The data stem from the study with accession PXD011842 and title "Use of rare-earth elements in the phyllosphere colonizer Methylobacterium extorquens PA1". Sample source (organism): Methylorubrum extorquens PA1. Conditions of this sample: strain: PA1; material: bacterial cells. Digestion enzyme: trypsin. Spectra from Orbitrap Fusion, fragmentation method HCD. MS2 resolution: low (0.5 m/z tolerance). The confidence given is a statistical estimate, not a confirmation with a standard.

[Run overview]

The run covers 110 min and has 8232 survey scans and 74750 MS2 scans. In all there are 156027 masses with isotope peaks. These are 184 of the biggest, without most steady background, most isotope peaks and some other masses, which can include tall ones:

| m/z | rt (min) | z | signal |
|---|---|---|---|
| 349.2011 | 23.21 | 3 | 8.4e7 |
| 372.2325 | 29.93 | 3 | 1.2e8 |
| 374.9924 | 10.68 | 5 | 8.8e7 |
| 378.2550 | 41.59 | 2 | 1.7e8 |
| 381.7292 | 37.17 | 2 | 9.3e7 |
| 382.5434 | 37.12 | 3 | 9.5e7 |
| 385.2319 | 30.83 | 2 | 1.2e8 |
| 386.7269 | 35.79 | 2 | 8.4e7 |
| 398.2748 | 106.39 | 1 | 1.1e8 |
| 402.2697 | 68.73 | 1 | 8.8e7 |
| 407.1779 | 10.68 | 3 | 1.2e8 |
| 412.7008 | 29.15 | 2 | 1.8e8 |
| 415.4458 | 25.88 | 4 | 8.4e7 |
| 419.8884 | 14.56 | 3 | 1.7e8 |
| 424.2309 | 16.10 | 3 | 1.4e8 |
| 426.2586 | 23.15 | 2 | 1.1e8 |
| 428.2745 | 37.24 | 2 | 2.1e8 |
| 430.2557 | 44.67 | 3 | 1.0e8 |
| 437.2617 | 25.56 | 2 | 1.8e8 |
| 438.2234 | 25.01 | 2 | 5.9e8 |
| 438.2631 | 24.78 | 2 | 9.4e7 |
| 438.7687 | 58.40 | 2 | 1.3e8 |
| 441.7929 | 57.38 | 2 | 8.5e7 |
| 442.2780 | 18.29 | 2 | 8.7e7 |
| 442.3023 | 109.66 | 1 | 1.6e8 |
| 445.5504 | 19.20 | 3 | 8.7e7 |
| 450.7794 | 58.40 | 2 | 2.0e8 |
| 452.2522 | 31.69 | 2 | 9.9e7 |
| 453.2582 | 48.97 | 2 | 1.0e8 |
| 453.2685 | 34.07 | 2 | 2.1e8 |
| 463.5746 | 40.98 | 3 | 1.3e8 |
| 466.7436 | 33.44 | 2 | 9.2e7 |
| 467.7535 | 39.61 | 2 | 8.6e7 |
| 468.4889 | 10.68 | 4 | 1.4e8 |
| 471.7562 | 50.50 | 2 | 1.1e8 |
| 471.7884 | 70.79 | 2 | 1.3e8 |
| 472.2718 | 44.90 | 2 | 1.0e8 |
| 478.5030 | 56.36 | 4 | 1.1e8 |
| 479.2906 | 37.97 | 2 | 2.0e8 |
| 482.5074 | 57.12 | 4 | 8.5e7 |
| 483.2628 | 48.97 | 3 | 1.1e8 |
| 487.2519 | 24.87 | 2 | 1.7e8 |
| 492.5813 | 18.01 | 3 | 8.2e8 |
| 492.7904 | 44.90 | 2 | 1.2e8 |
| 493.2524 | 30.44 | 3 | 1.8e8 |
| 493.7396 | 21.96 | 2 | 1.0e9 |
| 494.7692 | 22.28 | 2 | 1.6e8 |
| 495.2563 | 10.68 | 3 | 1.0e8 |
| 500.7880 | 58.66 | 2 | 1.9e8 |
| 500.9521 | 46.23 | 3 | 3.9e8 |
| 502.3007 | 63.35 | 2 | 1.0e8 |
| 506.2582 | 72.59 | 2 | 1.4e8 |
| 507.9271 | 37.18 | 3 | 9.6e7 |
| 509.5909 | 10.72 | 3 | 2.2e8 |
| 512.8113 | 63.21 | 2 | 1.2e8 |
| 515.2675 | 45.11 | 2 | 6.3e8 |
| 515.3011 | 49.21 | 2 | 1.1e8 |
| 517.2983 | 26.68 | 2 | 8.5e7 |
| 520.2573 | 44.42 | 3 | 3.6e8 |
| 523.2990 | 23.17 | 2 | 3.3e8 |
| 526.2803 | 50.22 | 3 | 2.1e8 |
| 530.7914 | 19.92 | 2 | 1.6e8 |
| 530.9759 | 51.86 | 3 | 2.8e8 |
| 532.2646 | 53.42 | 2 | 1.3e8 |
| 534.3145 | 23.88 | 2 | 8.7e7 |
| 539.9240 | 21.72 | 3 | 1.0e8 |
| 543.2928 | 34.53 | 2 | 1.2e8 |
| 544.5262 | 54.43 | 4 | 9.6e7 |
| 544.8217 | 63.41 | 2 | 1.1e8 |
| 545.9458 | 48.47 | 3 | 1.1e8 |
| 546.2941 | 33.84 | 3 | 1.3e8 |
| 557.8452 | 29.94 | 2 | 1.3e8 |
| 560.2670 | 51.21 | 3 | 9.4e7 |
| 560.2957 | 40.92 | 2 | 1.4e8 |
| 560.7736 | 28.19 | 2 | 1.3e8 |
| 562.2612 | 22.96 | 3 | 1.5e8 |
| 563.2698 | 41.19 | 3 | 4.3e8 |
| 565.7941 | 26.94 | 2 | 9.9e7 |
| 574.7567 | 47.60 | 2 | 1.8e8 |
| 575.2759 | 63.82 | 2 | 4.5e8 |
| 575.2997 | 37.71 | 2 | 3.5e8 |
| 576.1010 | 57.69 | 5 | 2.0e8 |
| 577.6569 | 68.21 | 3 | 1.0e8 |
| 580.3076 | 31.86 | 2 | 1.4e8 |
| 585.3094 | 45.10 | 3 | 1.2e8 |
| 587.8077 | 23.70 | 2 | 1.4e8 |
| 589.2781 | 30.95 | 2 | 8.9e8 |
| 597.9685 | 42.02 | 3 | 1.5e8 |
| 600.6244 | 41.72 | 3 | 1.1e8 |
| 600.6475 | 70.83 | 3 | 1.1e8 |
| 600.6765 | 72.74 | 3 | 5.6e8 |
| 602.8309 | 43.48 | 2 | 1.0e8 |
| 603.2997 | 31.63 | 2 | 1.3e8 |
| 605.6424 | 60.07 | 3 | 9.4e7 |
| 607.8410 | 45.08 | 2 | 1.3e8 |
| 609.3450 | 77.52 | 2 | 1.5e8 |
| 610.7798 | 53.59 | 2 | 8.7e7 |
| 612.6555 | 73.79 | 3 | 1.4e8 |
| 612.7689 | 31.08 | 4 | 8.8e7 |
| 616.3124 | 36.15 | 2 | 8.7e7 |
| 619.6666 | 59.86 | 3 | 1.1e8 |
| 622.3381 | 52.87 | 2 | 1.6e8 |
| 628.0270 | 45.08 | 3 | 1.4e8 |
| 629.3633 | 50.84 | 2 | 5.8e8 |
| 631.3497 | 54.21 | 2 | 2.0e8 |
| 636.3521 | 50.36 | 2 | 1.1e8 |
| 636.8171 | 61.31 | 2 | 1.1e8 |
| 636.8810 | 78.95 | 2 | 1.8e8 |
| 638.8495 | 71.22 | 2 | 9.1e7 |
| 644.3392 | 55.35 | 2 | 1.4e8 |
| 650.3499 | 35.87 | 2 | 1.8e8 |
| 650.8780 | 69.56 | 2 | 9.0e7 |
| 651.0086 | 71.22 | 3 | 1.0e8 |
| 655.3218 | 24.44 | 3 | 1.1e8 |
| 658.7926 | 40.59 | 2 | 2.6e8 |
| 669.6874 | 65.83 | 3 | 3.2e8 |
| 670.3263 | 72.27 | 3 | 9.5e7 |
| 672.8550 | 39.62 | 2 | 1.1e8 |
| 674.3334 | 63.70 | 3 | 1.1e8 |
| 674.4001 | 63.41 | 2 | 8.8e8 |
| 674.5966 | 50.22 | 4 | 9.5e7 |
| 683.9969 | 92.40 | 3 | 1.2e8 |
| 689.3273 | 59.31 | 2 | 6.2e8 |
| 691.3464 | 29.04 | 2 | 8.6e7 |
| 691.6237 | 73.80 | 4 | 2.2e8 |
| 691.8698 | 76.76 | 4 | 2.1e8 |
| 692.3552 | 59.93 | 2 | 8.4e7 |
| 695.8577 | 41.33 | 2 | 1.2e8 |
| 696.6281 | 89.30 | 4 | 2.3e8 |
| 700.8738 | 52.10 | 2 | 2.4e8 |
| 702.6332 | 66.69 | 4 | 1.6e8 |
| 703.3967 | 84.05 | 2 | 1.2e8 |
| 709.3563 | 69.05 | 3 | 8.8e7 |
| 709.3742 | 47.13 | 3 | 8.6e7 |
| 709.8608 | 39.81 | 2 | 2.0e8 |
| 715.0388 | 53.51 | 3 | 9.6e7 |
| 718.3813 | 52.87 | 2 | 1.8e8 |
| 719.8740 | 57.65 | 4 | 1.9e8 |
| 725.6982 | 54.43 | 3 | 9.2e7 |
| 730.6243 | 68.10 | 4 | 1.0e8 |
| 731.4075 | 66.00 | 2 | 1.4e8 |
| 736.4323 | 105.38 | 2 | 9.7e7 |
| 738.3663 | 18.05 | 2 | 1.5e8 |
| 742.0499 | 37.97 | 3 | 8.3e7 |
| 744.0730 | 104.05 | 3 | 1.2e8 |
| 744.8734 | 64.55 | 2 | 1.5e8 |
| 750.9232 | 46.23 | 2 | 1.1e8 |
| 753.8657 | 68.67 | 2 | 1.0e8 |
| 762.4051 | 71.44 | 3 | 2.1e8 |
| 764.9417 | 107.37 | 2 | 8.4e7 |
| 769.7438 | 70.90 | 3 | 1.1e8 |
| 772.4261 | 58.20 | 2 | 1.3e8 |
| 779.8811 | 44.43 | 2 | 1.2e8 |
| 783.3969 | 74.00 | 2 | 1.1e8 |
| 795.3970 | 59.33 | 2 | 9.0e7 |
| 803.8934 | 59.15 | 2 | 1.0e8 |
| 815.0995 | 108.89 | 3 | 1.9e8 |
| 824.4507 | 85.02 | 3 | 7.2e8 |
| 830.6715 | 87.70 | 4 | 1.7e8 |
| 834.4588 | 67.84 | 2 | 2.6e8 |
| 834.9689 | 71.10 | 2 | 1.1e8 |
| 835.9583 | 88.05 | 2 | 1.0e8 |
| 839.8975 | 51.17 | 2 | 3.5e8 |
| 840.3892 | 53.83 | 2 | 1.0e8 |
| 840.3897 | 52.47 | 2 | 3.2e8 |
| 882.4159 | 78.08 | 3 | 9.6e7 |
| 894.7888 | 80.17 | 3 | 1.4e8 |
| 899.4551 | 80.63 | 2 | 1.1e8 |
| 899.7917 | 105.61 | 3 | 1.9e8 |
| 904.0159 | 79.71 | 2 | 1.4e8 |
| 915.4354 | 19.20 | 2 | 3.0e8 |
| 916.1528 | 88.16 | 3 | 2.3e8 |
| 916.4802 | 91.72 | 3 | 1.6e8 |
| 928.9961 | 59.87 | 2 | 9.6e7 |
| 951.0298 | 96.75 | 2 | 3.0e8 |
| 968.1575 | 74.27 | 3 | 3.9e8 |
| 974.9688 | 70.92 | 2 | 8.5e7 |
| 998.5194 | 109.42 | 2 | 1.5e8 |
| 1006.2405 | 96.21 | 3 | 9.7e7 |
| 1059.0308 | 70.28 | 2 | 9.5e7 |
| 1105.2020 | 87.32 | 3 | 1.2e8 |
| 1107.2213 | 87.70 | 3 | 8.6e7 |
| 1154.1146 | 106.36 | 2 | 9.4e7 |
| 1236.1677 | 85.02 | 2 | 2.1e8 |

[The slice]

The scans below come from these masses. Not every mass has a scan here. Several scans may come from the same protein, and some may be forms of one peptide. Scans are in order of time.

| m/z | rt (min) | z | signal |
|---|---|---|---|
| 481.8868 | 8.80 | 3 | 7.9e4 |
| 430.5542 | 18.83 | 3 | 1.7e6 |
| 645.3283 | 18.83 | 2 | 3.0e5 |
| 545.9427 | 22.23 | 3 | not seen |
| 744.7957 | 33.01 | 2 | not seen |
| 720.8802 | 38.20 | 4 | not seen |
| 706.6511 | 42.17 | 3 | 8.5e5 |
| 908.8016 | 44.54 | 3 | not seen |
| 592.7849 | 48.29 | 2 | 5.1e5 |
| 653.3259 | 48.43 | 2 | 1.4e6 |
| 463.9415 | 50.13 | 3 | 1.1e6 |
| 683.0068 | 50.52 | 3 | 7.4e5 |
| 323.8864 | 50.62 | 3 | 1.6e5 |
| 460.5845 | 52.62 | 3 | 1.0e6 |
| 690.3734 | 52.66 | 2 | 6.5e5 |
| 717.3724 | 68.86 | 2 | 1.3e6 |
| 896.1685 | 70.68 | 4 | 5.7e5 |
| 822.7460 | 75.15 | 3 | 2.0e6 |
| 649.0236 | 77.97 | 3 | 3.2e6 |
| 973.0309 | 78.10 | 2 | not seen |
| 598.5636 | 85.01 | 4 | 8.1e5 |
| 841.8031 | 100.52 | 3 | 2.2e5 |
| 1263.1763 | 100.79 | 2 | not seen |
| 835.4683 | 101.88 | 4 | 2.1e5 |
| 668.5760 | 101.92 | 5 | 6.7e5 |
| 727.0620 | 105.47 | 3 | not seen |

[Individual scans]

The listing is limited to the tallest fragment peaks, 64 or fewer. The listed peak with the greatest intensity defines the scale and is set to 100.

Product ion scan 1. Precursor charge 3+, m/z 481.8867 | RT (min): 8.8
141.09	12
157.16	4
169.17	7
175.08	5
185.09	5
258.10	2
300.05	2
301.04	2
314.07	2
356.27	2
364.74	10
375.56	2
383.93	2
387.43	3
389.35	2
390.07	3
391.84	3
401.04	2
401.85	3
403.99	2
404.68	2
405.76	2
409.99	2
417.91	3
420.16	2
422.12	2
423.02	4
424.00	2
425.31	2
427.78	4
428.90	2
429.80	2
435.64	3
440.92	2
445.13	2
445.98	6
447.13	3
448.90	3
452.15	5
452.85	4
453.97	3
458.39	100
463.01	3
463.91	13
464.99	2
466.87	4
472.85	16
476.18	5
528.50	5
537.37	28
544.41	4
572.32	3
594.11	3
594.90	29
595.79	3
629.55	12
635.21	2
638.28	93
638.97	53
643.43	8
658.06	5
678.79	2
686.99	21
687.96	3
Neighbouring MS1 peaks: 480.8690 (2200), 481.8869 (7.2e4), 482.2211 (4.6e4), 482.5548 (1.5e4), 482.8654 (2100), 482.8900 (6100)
Suggested sequence: APSDESERGPGGER [firm, 99%]
Peak labels: 141.09 a2, 169.17 b2, 175.08 y1, 364.74 y7++, 458.39 y13+++, 463.91 y9-H2O++, 472.85 y9++, 537.37 y10++, 572.32 y6, 594.90 y11++, 629.55 y12-H2O++, 638.28 y12++, 686.99 y13++

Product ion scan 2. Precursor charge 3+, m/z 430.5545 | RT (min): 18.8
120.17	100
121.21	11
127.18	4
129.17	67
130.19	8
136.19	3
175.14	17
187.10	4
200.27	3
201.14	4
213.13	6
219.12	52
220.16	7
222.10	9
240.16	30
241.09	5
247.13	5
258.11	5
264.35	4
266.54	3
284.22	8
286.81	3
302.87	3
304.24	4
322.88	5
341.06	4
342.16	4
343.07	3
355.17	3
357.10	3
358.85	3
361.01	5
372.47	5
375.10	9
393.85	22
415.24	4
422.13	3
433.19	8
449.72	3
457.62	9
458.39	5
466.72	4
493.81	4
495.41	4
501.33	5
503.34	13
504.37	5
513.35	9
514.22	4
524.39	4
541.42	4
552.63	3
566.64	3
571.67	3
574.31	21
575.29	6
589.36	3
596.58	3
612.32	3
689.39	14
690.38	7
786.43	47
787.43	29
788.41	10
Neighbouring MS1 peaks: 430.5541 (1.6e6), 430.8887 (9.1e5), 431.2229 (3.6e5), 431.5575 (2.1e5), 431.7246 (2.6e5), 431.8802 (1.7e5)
Suggested sequence: FVEKPDAAGAER [firm, 99%]
Peak labels: 120.17 immonium F, 175.14 y1, 219.12 a2, 247.13 b2, 304.24 y2, 358.85 b6++, 375.10 y3, 393.85 y8++, 415.24 y4-NH3, 493.81 b10++, 503.34 y5, 513.35 y10-H2O++, 574.31 y6, 575.29 y6 iso1, 689.39 y7, 690.38 y7 iso1, 786.43 y8

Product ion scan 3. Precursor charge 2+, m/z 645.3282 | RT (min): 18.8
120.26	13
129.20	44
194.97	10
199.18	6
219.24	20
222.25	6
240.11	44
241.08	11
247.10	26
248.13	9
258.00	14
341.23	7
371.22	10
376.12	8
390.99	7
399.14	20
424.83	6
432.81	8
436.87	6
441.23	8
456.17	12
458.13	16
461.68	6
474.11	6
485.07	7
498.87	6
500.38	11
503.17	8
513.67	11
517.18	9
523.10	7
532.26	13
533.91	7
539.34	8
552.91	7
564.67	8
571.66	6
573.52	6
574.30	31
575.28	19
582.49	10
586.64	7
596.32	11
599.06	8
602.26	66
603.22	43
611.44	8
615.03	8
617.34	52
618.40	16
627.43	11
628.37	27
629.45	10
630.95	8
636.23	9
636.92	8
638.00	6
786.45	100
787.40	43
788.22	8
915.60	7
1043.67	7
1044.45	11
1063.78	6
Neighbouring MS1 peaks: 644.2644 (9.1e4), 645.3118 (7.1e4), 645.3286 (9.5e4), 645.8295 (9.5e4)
Same neutral mass as scan 2, in a different charge state and at about the same time. The peaks in common include scan 2's b2, y5, y6 and y8.
Suggested sequence: FVEKPDAAGAER [firm, 99%]
Peak labels: 219.24 a2, 247.10 b2, 376.12 b3, 458.13 y9++ or b9++, 503.17 y5, 573.52 a5, 574.30 y6, 636.23 precursor-H2O++, 786.45 y8, 915.60 b9, 1043.67 y10

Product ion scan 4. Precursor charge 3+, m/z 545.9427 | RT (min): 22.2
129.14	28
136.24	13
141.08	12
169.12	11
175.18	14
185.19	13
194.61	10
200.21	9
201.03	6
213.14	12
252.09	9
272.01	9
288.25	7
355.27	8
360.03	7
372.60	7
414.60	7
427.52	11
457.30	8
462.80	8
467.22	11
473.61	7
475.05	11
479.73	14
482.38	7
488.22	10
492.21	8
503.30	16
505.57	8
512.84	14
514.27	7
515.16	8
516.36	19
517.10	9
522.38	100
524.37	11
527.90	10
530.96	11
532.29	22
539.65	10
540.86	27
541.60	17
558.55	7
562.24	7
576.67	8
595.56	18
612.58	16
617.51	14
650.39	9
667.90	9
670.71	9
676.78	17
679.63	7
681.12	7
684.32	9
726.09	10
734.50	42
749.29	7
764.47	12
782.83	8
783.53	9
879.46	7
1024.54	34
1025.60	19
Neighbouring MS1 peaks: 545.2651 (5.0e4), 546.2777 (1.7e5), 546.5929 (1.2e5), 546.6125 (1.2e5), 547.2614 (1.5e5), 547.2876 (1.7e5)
Suggested sequence: APDEAKPYFENARK [firm, 99%]
Peak labels: 129.14 y1-H2O, 136.24 immonium Y, 141.08 a2, 169.12 b2, 355.27 b7++, 488.22 y4, 512.84 y8++, 522.38 y13+++, 612.58 y10++, 617.51 y5, 676.78 y11++, 734.50 y12++, 764.47 y6, 782.83 y13++, 1024.54 y8, 1025.60 y8 iso1

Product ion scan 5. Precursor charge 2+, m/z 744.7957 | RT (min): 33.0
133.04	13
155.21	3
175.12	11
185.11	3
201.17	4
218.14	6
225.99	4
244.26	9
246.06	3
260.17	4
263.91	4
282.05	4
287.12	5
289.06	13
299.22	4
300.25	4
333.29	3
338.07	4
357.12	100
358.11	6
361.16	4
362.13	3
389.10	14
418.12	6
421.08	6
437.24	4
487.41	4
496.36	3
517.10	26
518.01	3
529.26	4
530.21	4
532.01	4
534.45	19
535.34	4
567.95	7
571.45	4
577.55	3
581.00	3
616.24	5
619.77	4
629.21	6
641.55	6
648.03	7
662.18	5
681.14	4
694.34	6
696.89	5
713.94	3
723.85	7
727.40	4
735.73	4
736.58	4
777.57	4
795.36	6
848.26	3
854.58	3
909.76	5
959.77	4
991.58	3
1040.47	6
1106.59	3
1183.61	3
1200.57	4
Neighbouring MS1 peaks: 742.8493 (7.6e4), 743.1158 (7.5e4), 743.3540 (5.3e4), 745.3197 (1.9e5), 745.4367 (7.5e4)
Suggested sequence: C(cam)GAC(cam)MNTC(cam)PVYR [firm, 99%]
Peak labels: 133.04 a1, 175.12 y1, 218.14 b2, 289.06 b3, 389.10 y6-H2O++, 421.08 a4, 437.24 y3, 534.45 y4, 535.34 y4 iso1, 1040.47 y8, 1200.57 y9

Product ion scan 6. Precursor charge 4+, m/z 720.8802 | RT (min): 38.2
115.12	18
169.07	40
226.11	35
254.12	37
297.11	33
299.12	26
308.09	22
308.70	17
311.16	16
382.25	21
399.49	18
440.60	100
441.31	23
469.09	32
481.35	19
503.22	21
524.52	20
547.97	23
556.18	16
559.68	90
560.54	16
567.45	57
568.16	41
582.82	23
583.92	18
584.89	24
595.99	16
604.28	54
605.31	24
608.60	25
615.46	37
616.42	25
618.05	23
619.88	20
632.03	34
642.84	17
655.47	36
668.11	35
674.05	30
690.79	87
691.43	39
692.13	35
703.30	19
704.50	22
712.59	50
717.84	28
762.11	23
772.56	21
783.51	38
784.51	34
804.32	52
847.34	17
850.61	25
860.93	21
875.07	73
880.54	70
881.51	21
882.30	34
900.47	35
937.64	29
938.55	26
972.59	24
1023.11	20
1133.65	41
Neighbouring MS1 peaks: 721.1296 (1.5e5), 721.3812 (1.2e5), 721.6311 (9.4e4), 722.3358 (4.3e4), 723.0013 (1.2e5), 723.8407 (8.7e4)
Suggested sequence: RC(cam)DATPAKPAAVAAPQAAPVGPPAPSQQR [good, 90%]
Peak labels: 503.22 b4, 559.68 b17+++, 567.45 y11++, 604.28 b5, 605.31 b5 iso1, 615.46 y5, 619.88 b12++, 655.47 b13++, 668.11 b21+++, 690.79 b14++, 783.51 y7, 880.54 y8, 881.51 y8 iso1, 900.47 b8, 937.64 y9, 972.59 b20++, 1133.65 y11

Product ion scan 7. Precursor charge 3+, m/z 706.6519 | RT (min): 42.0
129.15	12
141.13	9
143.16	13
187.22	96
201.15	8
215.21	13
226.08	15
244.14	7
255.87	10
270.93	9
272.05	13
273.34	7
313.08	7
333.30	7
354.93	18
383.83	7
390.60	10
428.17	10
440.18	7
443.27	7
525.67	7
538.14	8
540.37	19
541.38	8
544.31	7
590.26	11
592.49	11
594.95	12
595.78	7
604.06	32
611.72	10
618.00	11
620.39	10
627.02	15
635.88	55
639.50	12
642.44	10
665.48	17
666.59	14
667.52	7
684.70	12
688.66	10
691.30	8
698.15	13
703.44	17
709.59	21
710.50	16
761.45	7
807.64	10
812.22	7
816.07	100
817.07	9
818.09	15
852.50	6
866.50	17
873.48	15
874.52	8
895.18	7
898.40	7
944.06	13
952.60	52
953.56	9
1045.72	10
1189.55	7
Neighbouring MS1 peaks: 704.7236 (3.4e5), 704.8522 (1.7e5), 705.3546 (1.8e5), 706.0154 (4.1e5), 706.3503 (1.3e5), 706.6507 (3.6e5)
Suggested sequence: TLGTDPDNDDAHYLAESQR [firm, 99%]
Peak labels: 187.22 a2, 215.21 b2, 244.14 a3, 272.05 b3, 538.14 y9++, 544.31 y14+++, 590.26 y5, 618.00 b12-H2O++, 627.02 b12++, 703.44 y6, 816.07 y14++, 866.50 y7, 873.48 y15++, 952.60 y17++, 1189.55 y10

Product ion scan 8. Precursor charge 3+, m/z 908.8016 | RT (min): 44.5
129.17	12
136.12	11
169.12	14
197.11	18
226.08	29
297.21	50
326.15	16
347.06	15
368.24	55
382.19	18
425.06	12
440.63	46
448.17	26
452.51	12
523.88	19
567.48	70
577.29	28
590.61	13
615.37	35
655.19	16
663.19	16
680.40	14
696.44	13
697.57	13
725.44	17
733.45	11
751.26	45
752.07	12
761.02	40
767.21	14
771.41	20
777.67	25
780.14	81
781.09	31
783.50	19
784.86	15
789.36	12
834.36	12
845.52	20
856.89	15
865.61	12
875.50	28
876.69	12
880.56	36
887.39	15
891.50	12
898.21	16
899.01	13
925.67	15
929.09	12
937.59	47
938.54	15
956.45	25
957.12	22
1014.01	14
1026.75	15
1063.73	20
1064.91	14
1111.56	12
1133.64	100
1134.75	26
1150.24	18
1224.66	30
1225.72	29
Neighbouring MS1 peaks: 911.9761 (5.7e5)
Compared with scan 6, the neutral mass is about 156.11 Da lighter. Shared peaks include that scan's y5, y7, y8, y9, y11 and y11++. Shifted by that mass, divided by the ion's charge: scan 6's b4 to 347.06 (b3 here), b5 to 448.17 (b4 here), b13++ to 577.29 (b12++ here).
Suggested sequence: C(cam)DATPAKPAAVAAPQAAPVGPPAPSQQR [good, 90%]
Peak labels: 347.06 b3, 448.17 b4, 567.48 y11++, 577.29 b12++, 615.37 y5, 725.44 b15++, 751.26 y15++, 761.02 b16++, 783.50 y7, 880.56 y8, 898.21 y19-H2O++, 937.59 y9, 938.54 y9 iso1, 1133.64 y11, 1134.75 y11 iso1, 1224.66 b13, 1225.72 b13 iso1

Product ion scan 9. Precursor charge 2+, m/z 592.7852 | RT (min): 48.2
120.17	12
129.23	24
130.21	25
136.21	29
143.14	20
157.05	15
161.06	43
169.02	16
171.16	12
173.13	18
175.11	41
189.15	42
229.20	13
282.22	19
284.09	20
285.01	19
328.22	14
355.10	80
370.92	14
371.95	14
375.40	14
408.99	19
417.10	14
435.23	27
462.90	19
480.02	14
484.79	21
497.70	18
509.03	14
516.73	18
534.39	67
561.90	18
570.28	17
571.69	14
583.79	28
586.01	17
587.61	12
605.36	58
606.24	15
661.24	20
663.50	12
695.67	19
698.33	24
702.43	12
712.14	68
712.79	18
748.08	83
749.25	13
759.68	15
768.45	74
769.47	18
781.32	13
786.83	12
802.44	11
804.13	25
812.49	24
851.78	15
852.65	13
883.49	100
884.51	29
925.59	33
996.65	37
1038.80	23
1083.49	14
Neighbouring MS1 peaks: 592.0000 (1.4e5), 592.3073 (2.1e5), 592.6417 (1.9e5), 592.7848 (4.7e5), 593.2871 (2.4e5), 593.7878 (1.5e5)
Suggested sequence: TSIDYAVMER [firm, 99%]
Peak labels: 136.21 immonium Y, 161.06 a2, 171.16 b2-H2O, 175.11 y1, 189.15 b2, 435.23 y3, 534.39 y4, 583.79 precursor-H2O++, 605.36 y5, 606.24 y5 iso1, 768.45 y6, 769.47 y6 iso1, 883.49 y7, 884.51 y7 iso1, 996.65 y8, 1083.49 y9

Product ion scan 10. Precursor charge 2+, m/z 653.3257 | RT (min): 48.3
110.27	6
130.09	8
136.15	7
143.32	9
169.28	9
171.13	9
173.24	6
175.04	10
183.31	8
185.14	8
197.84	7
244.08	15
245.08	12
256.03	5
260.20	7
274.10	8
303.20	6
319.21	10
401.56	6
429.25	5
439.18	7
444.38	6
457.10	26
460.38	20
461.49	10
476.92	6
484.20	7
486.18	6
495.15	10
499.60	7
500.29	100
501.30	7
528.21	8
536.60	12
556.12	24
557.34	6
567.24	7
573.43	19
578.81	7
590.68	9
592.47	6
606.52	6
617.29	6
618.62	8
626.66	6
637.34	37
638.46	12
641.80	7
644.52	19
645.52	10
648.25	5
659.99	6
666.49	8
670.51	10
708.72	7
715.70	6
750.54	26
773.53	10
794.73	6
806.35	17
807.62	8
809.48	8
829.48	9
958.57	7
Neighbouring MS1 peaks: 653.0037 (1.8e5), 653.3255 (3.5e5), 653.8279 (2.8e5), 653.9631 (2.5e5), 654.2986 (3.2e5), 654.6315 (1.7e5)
Suggested sequence: (pyro)-QTEDVLHPEVR [firm, 99%]
Peak labels: 175.04 y1, 185.14 a2, 274.10 y2, 319.21 y5++, 429.25 a4, 439.18 b4-H2O, 457.10 b4, 500.29 y4, 501.30 y4 iso1, 528.21 a5, 556.12 b5, 637.34 y5, 638.46 y5 iso1, 644.52 precursor-H2O++, 750.54 y6, 806.35 b7

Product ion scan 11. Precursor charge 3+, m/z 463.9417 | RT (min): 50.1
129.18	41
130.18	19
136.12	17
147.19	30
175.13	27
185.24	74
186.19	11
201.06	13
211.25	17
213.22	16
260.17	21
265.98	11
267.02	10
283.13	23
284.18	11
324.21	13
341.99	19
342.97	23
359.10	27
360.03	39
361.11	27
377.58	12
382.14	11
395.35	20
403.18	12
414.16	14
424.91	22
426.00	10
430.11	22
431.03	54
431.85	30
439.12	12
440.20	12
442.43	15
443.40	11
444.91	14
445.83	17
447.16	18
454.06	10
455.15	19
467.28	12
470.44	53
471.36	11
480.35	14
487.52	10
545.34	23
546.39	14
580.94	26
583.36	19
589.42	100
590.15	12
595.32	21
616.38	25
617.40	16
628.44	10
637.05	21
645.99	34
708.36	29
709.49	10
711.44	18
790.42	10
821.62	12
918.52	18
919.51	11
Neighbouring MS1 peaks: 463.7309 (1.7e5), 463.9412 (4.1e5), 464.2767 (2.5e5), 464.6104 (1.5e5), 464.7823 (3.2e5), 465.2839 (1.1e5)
Suggested sequence: VLAEEHQIPLLK [firm, 99%]
Peak labels: 129.18 y1-H2O, 147.19 y1, 185.24 a2, 213.22 b2, 260.17 y2, 395.35 b4-H2O or b7-H2O++, 424.91 y7++, 431.03 y11+++, 470.44 y4, 471.36 y4 iso1, 583.36 y5, 589.42 y10++, 645.99 y11++, 711.44 y6

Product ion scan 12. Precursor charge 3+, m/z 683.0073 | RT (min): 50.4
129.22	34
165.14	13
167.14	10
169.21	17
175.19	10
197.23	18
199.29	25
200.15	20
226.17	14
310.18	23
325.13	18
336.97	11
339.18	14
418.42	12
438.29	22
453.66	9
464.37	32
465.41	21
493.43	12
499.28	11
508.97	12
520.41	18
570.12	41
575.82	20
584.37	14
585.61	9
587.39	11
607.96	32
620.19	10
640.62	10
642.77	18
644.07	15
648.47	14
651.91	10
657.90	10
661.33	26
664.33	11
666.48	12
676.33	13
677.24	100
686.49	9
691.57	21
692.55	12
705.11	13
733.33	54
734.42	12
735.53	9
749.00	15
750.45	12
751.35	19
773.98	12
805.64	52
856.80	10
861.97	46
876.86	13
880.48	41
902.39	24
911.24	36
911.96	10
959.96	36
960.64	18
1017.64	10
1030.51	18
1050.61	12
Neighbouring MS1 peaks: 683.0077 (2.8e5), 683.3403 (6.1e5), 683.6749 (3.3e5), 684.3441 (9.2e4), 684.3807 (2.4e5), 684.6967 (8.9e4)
Suggested sequence: KPVLIDSGYGHFGPDTMGR [firm, 99%]
Peak labels: 175.19 y1, 226.17 b2, 325.13 b3, 438.29 b4, 464.37 y4, 584.37 b11++, 607.96 y17+++, 640.62 y18+++, 657.90 b12++, 666.48 b6, 676.33 y6, 677.24 precursor-H2O+++, 686.49 b13++, 691.57 y13++, 733.33 y7, 734.42 y7 iso1, 749.00 y14++, 805.64 y15++, 861.97 y16++, 880.48 y8, 911.24 y17++, 959.96 y18++, 1030.51 b10

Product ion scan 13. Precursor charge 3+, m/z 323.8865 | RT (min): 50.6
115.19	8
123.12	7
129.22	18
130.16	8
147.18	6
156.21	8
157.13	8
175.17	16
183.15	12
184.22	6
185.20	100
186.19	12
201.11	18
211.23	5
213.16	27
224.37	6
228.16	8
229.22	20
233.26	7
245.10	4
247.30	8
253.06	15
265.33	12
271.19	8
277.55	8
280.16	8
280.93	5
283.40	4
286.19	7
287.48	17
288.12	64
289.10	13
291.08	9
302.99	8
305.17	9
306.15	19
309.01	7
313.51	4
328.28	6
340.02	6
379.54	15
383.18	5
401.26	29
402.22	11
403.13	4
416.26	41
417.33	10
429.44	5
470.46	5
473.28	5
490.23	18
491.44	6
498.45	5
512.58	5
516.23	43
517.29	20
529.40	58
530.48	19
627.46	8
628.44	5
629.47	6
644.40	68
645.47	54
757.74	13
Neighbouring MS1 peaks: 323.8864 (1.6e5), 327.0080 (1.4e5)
Suggested sequence: IVLDILRK [firm, 99%]
Peak labels: 147.18 y1, 185.20 a2, 213.16 b2, 265.33 y4++, 379.54 y6++, 416.26 y3, 417.33 y3 iso1, 529.40 y4, 530.48 y4 iso1, 644.40 y5

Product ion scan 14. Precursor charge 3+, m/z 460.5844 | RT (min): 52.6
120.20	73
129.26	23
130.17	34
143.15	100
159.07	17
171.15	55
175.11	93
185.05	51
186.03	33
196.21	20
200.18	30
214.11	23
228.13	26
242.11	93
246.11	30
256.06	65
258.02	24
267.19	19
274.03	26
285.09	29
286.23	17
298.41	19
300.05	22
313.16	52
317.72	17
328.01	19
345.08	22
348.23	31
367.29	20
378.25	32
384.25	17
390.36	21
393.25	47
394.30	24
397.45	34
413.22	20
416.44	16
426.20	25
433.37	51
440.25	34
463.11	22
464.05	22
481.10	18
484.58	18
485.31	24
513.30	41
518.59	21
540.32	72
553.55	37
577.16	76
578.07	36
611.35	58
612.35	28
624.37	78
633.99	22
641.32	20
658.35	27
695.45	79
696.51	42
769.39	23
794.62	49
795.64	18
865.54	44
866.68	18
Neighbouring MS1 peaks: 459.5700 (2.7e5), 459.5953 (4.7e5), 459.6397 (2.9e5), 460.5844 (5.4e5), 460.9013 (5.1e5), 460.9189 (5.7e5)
Suggested sequence: DSAAAVAVAALHGAR [firm, 99%]
Peak labels: 175.11 y1, 185.05 b2-H2O, 246.11 y2 or a3, 274.03 b3, 345.08 b4, 348.23 y7++, 433.37 y9++, 440.25 y4, 518.59 y11++, 624.37 y6, 695.45 y7, 696.51 y7 iso1, 794.62 y8, 795.64 y8 iso1, 865.54 y9, 866.68 y9 iso1

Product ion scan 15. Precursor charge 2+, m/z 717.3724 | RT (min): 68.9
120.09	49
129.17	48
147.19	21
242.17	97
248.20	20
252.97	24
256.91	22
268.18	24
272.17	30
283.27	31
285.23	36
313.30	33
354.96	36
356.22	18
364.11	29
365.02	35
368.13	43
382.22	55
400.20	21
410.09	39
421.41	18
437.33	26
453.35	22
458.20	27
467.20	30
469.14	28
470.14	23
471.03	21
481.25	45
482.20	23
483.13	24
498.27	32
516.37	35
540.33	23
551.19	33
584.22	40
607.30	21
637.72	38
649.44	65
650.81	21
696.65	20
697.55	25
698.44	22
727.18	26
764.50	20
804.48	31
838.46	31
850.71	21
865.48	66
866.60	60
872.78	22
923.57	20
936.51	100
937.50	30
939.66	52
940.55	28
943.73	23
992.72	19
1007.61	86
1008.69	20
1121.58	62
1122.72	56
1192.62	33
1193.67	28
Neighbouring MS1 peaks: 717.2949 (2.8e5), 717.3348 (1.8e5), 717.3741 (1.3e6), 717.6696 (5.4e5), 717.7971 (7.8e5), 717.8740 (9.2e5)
Suggested sequence: GALANAATDLDFVR [firm, 99%]
Peak labels: 120.09 immonium F, 129.17 b2, 242.17 b3, 285.23 a4, 313.30 b4, 421.41 y3, 481.25 b6-NH3, 498.27 b6, 649.44 y5, 764.50 y6, 865.48 y7, 936.51 y8, 937.50 y8 iso1, 1007.61 y9, 1008.69 y9 iso1, 1121.58 y10, 1192.62 y11, 1193.67 y11 iso1

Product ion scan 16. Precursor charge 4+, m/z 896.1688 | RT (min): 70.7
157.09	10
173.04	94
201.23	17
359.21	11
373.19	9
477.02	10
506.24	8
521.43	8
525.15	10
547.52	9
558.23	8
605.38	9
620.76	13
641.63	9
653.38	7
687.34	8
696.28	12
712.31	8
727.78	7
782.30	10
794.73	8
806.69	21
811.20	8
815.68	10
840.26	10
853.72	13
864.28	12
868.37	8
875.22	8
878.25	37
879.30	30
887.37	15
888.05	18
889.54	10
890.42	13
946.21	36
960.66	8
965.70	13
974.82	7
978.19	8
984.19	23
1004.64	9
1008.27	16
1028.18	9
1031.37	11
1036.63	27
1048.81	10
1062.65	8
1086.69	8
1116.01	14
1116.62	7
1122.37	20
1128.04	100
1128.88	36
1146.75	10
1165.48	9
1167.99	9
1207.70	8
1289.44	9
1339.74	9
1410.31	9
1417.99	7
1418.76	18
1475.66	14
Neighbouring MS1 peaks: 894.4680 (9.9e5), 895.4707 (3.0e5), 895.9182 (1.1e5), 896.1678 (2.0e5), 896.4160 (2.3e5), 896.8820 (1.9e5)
Suggested sequence: TVGDTSANPC(cam)IMTHAYEDKDDNNAANAVVFALR picked at isotope +1 [fair, 80%]; or TVGDTSANPC(cam)IMTHAYEDKDDNN(deam)AANAVVFALR [speculative, 5%]
Either deamidation, or the instrument picked a heavier isotope.
Peak labels for the leading candidate: 157.09 y1-H2O, 173.04 a2, 359.21 y3, 373.19 b4, 506.24 y4, 605.38 y5, 687.34 y6-NH3, 889.54 y8, 946.21 y25+++, 960.66 y9, 1031.37 y10, 1036.63 y28+++, 1048.81 y19++, 1116.62 b11, 1167.99 y21++, 1289.44 y23++, 1417.99 y25++, 1475.66 y26++

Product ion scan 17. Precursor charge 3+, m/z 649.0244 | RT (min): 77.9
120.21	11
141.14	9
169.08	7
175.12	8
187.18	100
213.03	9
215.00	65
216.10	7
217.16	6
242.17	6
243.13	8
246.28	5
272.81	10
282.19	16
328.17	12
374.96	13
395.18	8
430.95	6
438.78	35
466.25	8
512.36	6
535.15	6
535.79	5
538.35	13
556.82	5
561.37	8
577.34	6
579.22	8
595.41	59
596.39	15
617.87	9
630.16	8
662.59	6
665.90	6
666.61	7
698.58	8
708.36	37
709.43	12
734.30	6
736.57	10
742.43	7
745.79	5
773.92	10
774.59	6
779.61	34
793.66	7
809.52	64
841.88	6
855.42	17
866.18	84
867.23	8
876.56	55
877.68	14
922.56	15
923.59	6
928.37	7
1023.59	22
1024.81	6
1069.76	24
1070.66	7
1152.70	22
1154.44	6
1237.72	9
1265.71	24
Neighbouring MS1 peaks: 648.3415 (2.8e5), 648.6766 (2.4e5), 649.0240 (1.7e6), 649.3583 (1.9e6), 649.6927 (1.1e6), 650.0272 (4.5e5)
Suggested sequence: TLIAGSHLEFPALGYVTR [firm, 99%]
Peak labels: 120.21 immonium F, 175.12 y1, 187.18 a2, 215.00 b2, 328.17 b3, 438.78 y8++, 512.36 y9++, 538.35 y4, 595.41 y5, 596.39 y5 iso1, 708.36 y6, 709.43 y6 iso1, 736.57 y13-H2O++, 773.92 y14++, 779.61 y7, 809.52 y15++, 866.18 y16++, 876.56 y8, 877.68 y8 iso1, 922.56 b9 or y17++, 1023.59 y9, 1069.76 b10, 1070.66 b10 iso1, 1152.70 y10, 1237.72 b12, 1265.71 y11

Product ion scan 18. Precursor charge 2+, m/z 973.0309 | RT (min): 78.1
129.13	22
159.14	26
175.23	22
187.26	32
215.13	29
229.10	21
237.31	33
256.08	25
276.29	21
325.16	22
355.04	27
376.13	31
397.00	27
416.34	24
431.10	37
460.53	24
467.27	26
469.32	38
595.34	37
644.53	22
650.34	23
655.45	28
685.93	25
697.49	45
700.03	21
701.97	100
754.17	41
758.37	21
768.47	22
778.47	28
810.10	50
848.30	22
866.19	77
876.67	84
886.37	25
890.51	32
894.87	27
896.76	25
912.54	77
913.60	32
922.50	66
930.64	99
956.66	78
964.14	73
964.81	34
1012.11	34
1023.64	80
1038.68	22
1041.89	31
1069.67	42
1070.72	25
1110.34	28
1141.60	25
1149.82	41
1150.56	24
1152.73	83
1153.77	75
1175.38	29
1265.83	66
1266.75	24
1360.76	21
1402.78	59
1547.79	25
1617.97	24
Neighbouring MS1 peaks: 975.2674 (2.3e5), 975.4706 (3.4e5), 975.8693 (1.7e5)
The same neutral mass as scan 17, at another charge and at about the same time. The peaks in common include scan 17's b10, y1, y5, y8, y9, y10, y11 and y16++.
Suggested sequence: TLIAGSHLEFPALGYVTR [firm, 99%]
Peak labels: 175.23 y1, 187.26 a2, 215.13 b2, 276.29 y2, 595.34 y5, 701.97 y12++, 866.19 y16++, 876.67 y8, 886.37 b17++, 922.50 b9, 964.14 precursor-H2O++, 1023.64 y9, 1069.67 b10, 1070.72 b10 iso1, 1152.73 y10, 1153.77 y10 iso1, 1265.83 y11, 1266.75 y11 iso1, 1402.78 y12, 1617.97 y15

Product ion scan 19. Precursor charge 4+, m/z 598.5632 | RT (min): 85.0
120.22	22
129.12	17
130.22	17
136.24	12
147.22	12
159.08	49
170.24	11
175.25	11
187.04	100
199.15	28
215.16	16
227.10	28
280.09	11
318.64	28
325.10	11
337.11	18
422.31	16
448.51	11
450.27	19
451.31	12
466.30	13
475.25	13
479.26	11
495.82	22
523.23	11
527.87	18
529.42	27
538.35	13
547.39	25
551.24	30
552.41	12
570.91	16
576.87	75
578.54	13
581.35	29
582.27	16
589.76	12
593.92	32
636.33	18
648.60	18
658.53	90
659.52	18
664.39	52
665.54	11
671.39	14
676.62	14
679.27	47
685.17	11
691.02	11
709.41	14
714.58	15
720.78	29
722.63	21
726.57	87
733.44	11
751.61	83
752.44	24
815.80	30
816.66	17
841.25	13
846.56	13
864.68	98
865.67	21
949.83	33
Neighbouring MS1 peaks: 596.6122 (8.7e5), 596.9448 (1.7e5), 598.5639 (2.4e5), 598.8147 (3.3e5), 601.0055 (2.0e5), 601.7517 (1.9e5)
Suggested sequence: DVAAHGIPEWEELREIASQIK [firm, 99%]
Peak labels: 129.12 y1-H2O, 147.22 y1, 159.08 immonium W, 187.04 a2, 215.16 b2, 475.25 y4, 551.24 b6, 552.41 b6 iso1, 576.87 y14+++, 593.92 y10++, 658.53 y11++, 664.39 b7, 665.54 b7 iso1, 679.27 y17+++, 726.57 y19+++, 751.61 y12++, 815.80 y13++, 864.68 y14++, 949.83 y16++

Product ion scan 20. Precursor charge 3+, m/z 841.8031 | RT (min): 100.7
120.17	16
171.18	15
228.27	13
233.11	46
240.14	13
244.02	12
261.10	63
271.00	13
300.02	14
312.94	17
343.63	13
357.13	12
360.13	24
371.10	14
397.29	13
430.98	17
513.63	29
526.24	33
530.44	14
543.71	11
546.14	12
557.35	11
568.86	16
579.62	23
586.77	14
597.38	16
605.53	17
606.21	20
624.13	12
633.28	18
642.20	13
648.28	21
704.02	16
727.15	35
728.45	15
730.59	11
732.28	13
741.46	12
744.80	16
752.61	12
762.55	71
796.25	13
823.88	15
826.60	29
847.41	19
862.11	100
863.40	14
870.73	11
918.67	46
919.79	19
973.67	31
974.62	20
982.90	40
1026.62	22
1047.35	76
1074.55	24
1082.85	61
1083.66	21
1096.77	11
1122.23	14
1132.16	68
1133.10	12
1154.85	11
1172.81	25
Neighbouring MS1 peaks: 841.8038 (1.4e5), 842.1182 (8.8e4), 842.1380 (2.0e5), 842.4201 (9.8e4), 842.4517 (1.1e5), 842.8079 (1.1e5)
Suggested sequence: FIVAEQLAQAGIAADILLEPERR [firm, 99%]
Peak labels: 120.17 immonium F, 233.11 a2, 261.10 b2, 343.63 y5++, 360.13 b3, 557.35 y4, 642.20 y11++, 727.15 y13++, 762.55 y14++, 826.60 y15++, 862.11 y16++, 863.40 b17++, 918.67 y17++, 973.67 y18-H2O++, 982.90 y18++, 1047.35 y19++, 1082.85 y20++, 1132.16 y21++

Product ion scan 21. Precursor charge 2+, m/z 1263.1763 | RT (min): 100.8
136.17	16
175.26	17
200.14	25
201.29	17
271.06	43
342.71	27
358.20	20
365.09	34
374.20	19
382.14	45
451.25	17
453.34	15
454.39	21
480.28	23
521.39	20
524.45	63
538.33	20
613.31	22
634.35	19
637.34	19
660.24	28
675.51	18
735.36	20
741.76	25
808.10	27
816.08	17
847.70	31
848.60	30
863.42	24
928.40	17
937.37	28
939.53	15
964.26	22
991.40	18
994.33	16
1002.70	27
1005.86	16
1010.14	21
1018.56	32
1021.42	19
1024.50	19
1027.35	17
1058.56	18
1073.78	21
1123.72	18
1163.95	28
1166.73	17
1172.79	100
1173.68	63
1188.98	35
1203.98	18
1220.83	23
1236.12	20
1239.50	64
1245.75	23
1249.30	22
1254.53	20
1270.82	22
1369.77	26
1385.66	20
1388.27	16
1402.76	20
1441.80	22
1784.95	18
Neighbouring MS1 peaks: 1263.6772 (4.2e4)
Suggested sequence: AQAQASLAGLDLAAAPVEPLLAYDR picked at isotope +1 [good, 85%]
Peak labels: 136.17 immonium Y, 175.26 y1, 200.14 b2, 271.06 b3, 382.14 b4-NH3, 453.34 y3 or b5-NH3, 524.45 y4, 637.34 y5, 847.70 y7, 928.40 y18++, 1172.79 y10, 1173.68 y10 iso1, 1385.66 y13

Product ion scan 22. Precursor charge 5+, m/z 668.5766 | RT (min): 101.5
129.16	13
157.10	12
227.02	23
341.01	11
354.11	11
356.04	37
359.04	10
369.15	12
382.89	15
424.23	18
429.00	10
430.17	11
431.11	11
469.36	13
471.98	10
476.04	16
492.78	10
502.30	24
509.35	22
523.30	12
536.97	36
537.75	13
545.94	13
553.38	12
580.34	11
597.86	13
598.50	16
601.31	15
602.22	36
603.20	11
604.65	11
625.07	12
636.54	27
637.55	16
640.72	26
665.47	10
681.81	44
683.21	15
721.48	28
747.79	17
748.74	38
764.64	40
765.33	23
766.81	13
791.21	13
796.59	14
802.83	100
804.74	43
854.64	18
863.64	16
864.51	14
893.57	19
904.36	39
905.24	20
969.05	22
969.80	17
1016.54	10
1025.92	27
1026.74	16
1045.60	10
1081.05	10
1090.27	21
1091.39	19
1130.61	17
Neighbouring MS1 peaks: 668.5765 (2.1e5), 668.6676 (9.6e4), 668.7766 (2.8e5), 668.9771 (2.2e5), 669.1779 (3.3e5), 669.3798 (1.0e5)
Suggested sequence: VPAALALAGVAPEEIETVLLTHLHPDHAGGLVK [firm, 99%]
Peak labels: 129.16 y1-H2O, 523.30 b6, 636.54 b7, 681.81 y7, 764.64 b9, 766.81 b16++, 796.59 y8, 802.83 y22+++, 804.74 y15++, 863.64 b10, 893.57 y9, 904.36 y17++, 969.05 y18++, 1025.92 y19++

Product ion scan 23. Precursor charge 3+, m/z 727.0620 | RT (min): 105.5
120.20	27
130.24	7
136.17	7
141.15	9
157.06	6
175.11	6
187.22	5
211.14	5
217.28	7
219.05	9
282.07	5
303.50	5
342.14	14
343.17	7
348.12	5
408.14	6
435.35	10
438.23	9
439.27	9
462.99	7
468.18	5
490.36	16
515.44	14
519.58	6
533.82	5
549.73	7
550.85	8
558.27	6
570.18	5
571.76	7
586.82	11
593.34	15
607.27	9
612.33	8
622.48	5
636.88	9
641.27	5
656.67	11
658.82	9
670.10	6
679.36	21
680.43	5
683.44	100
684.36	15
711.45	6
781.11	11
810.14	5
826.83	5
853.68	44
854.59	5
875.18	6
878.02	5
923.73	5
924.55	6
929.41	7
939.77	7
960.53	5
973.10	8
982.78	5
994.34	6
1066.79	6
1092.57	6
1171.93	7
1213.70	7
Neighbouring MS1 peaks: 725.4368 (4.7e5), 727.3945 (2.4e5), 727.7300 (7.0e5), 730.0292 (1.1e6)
Suggested sequence: AYGDGFRDLFAIGLPALVGAR [firm, 99%]
Peak labels: 120.20 immonium F, 136.17 immonium Y, 175.11 y1, 217.28 b2-H2O, 515.44 y5, 519.58 y11++, 593.34 b6-H2O or y12++, 607.27 b11++, 683.44 y7, 684.36 y7 iso1, 853.68 y9, 854.59 y9 iso1, 973.10 y19++, 1213.70 b11

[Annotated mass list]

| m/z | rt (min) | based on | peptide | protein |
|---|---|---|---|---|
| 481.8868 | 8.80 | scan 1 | APSDESERGPGGER | Lactate utilization protein (A0AAX3W8V4) |
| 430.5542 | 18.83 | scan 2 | FVEKPDAAGAER | algA |
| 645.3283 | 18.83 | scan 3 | FVEKPDAAGAER | algA |
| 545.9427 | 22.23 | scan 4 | APDEAKPYFENARK | Putative metallo-beta-lactamase family protein (A0A2N9ASS6) |
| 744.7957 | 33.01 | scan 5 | C(cam)GAC(cam)MNTC(cam)PVYR | Lactate utilization protein (A0AAX3W8V4) |
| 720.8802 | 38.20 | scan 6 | RC(cam)DATPAKPAAVAAPQAAPVGPPAPSQQR | Uncharacterized protein (A0AAX3W9G2) |
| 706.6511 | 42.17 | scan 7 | TLGTDPDNDDAHYLAESQR | Lactate utilization protein (A0AAX3W8V4) |
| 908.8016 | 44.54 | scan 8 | C(cam)DATPAKPAAVAAPQAAPVGPPAPSQQR | Uncharacterized protein (A0AAX3W9G2) |
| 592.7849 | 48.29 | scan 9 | TSIDYAVMER | algA |
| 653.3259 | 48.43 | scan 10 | (pyro)-QTEDVLHPEVR | Lactate utilization protein (A0AAX3W8V4) |
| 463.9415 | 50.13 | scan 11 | VLAEEHQIPLLK | Lactate utilization protein (A0AAX3W8V4) |
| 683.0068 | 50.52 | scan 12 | KPVLIDSGYGHFGPDTMGR | Putative metallo-beta-lactamase family protein (A0A2N9ASS6) |
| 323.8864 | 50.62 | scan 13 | IVLDILRK | Lactate utilization protein (A0AAX3W8V4) |
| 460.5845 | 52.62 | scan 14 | DSAAAVAVAALHGAR | algA |
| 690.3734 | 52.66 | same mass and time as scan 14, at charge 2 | DSAAAVAVAALHGAR | algA |
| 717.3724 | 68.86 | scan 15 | GALANAATDLDFVR | algA |
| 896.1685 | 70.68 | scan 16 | TVGDTSANPC(cam)IMTHAYEDKDDNNAANAVVFALR picked at isotope +1 (uncertain) | Uncharacterized protein (A0AAX3W9G2) |
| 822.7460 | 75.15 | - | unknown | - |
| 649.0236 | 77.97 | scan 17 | TLIAGSHLEFPALGYVTR | Putative metallo-beta-lactamase family protein (A0A2N9ASS6) |
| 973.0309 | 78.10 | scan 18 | TLIAGSHLEFPALGYVTR | Putative metallo-beta-lactamase family protein (A0A2N9ASS6) |
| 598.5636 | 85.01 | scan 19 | DVAAHGIPEWEELREIASQIK | Lactate utilization protein (A0AAX3W8V4) |
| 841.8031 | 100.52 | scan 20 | FIVAEQLAQAGIAADILLEPERR | algA |
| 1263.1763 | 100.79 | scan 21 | AQAQASLAGLDLAAAPVEPLLAYDR picked at isotope +1 | Uncharacterized protein (Q9FA39) |
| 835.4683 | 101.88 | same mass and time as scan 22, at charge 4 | VPAALALAGVAPEEIETVLLTHLHPDHAGGLVK | Putative metallo-beta-lactamase family protein (A0A2N9ASS6) |
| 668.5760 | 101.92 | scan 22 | VPAALALAGVAPEEIETVLLTHLHPDHAGGLVK | Putative metallo-beta-lactamase family protein (A0A2N9ASS6) |
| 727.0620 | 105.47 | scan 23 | AYGDGFRDLFAIGLPALVGAR | Uncharacterized protein (Q9FA39) |

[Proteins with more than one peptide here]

- Scans 1, 5, 7, 10, 11, 13 and 19: 7 peptides of Lactate utilization protein (KEC54_14750, A0AAX3W8V4, Methylorubrum extorquens). These scans cover residues 10-34, 97-117, 154-161, 230-248, 369-380 and 441-452 of its 524 residues.
- Scans 2, 3, 9, 14, 15 and 20: 5 peptides of mannose-1-phosphate guanylyltransferase (algA, A0A2N9AIF7, Methylorubrum extorquens). These scans cover residues 71-108, 181-192, 229-242 and 254-263 of its 477 residues.
- Scans 4, 12, 17, 18 and 22: 4 peptides of Putative metallo-beta-lactamase family protein (TK0001_3730, A0A2N9ASS6, Methylorubrum extorquens). These scans cover residues 72-123, 154-167 and 258-275 of its 293 residues.
- Scans 6, 8 and 16: 3 peptides of Uncharacterized protein (KEC54_16380, A0AAX3W9G2, Methylorubrum extorquens). These scans cover residues 42-74 and 162-190 of its 294 residues.
- Scans 21 and 23: 2 peptides of Uncharacterized protein (Q9FA39, Methylorubrum extorquens). These scans cover residues 172-192 and 232-256 of its 289 residues.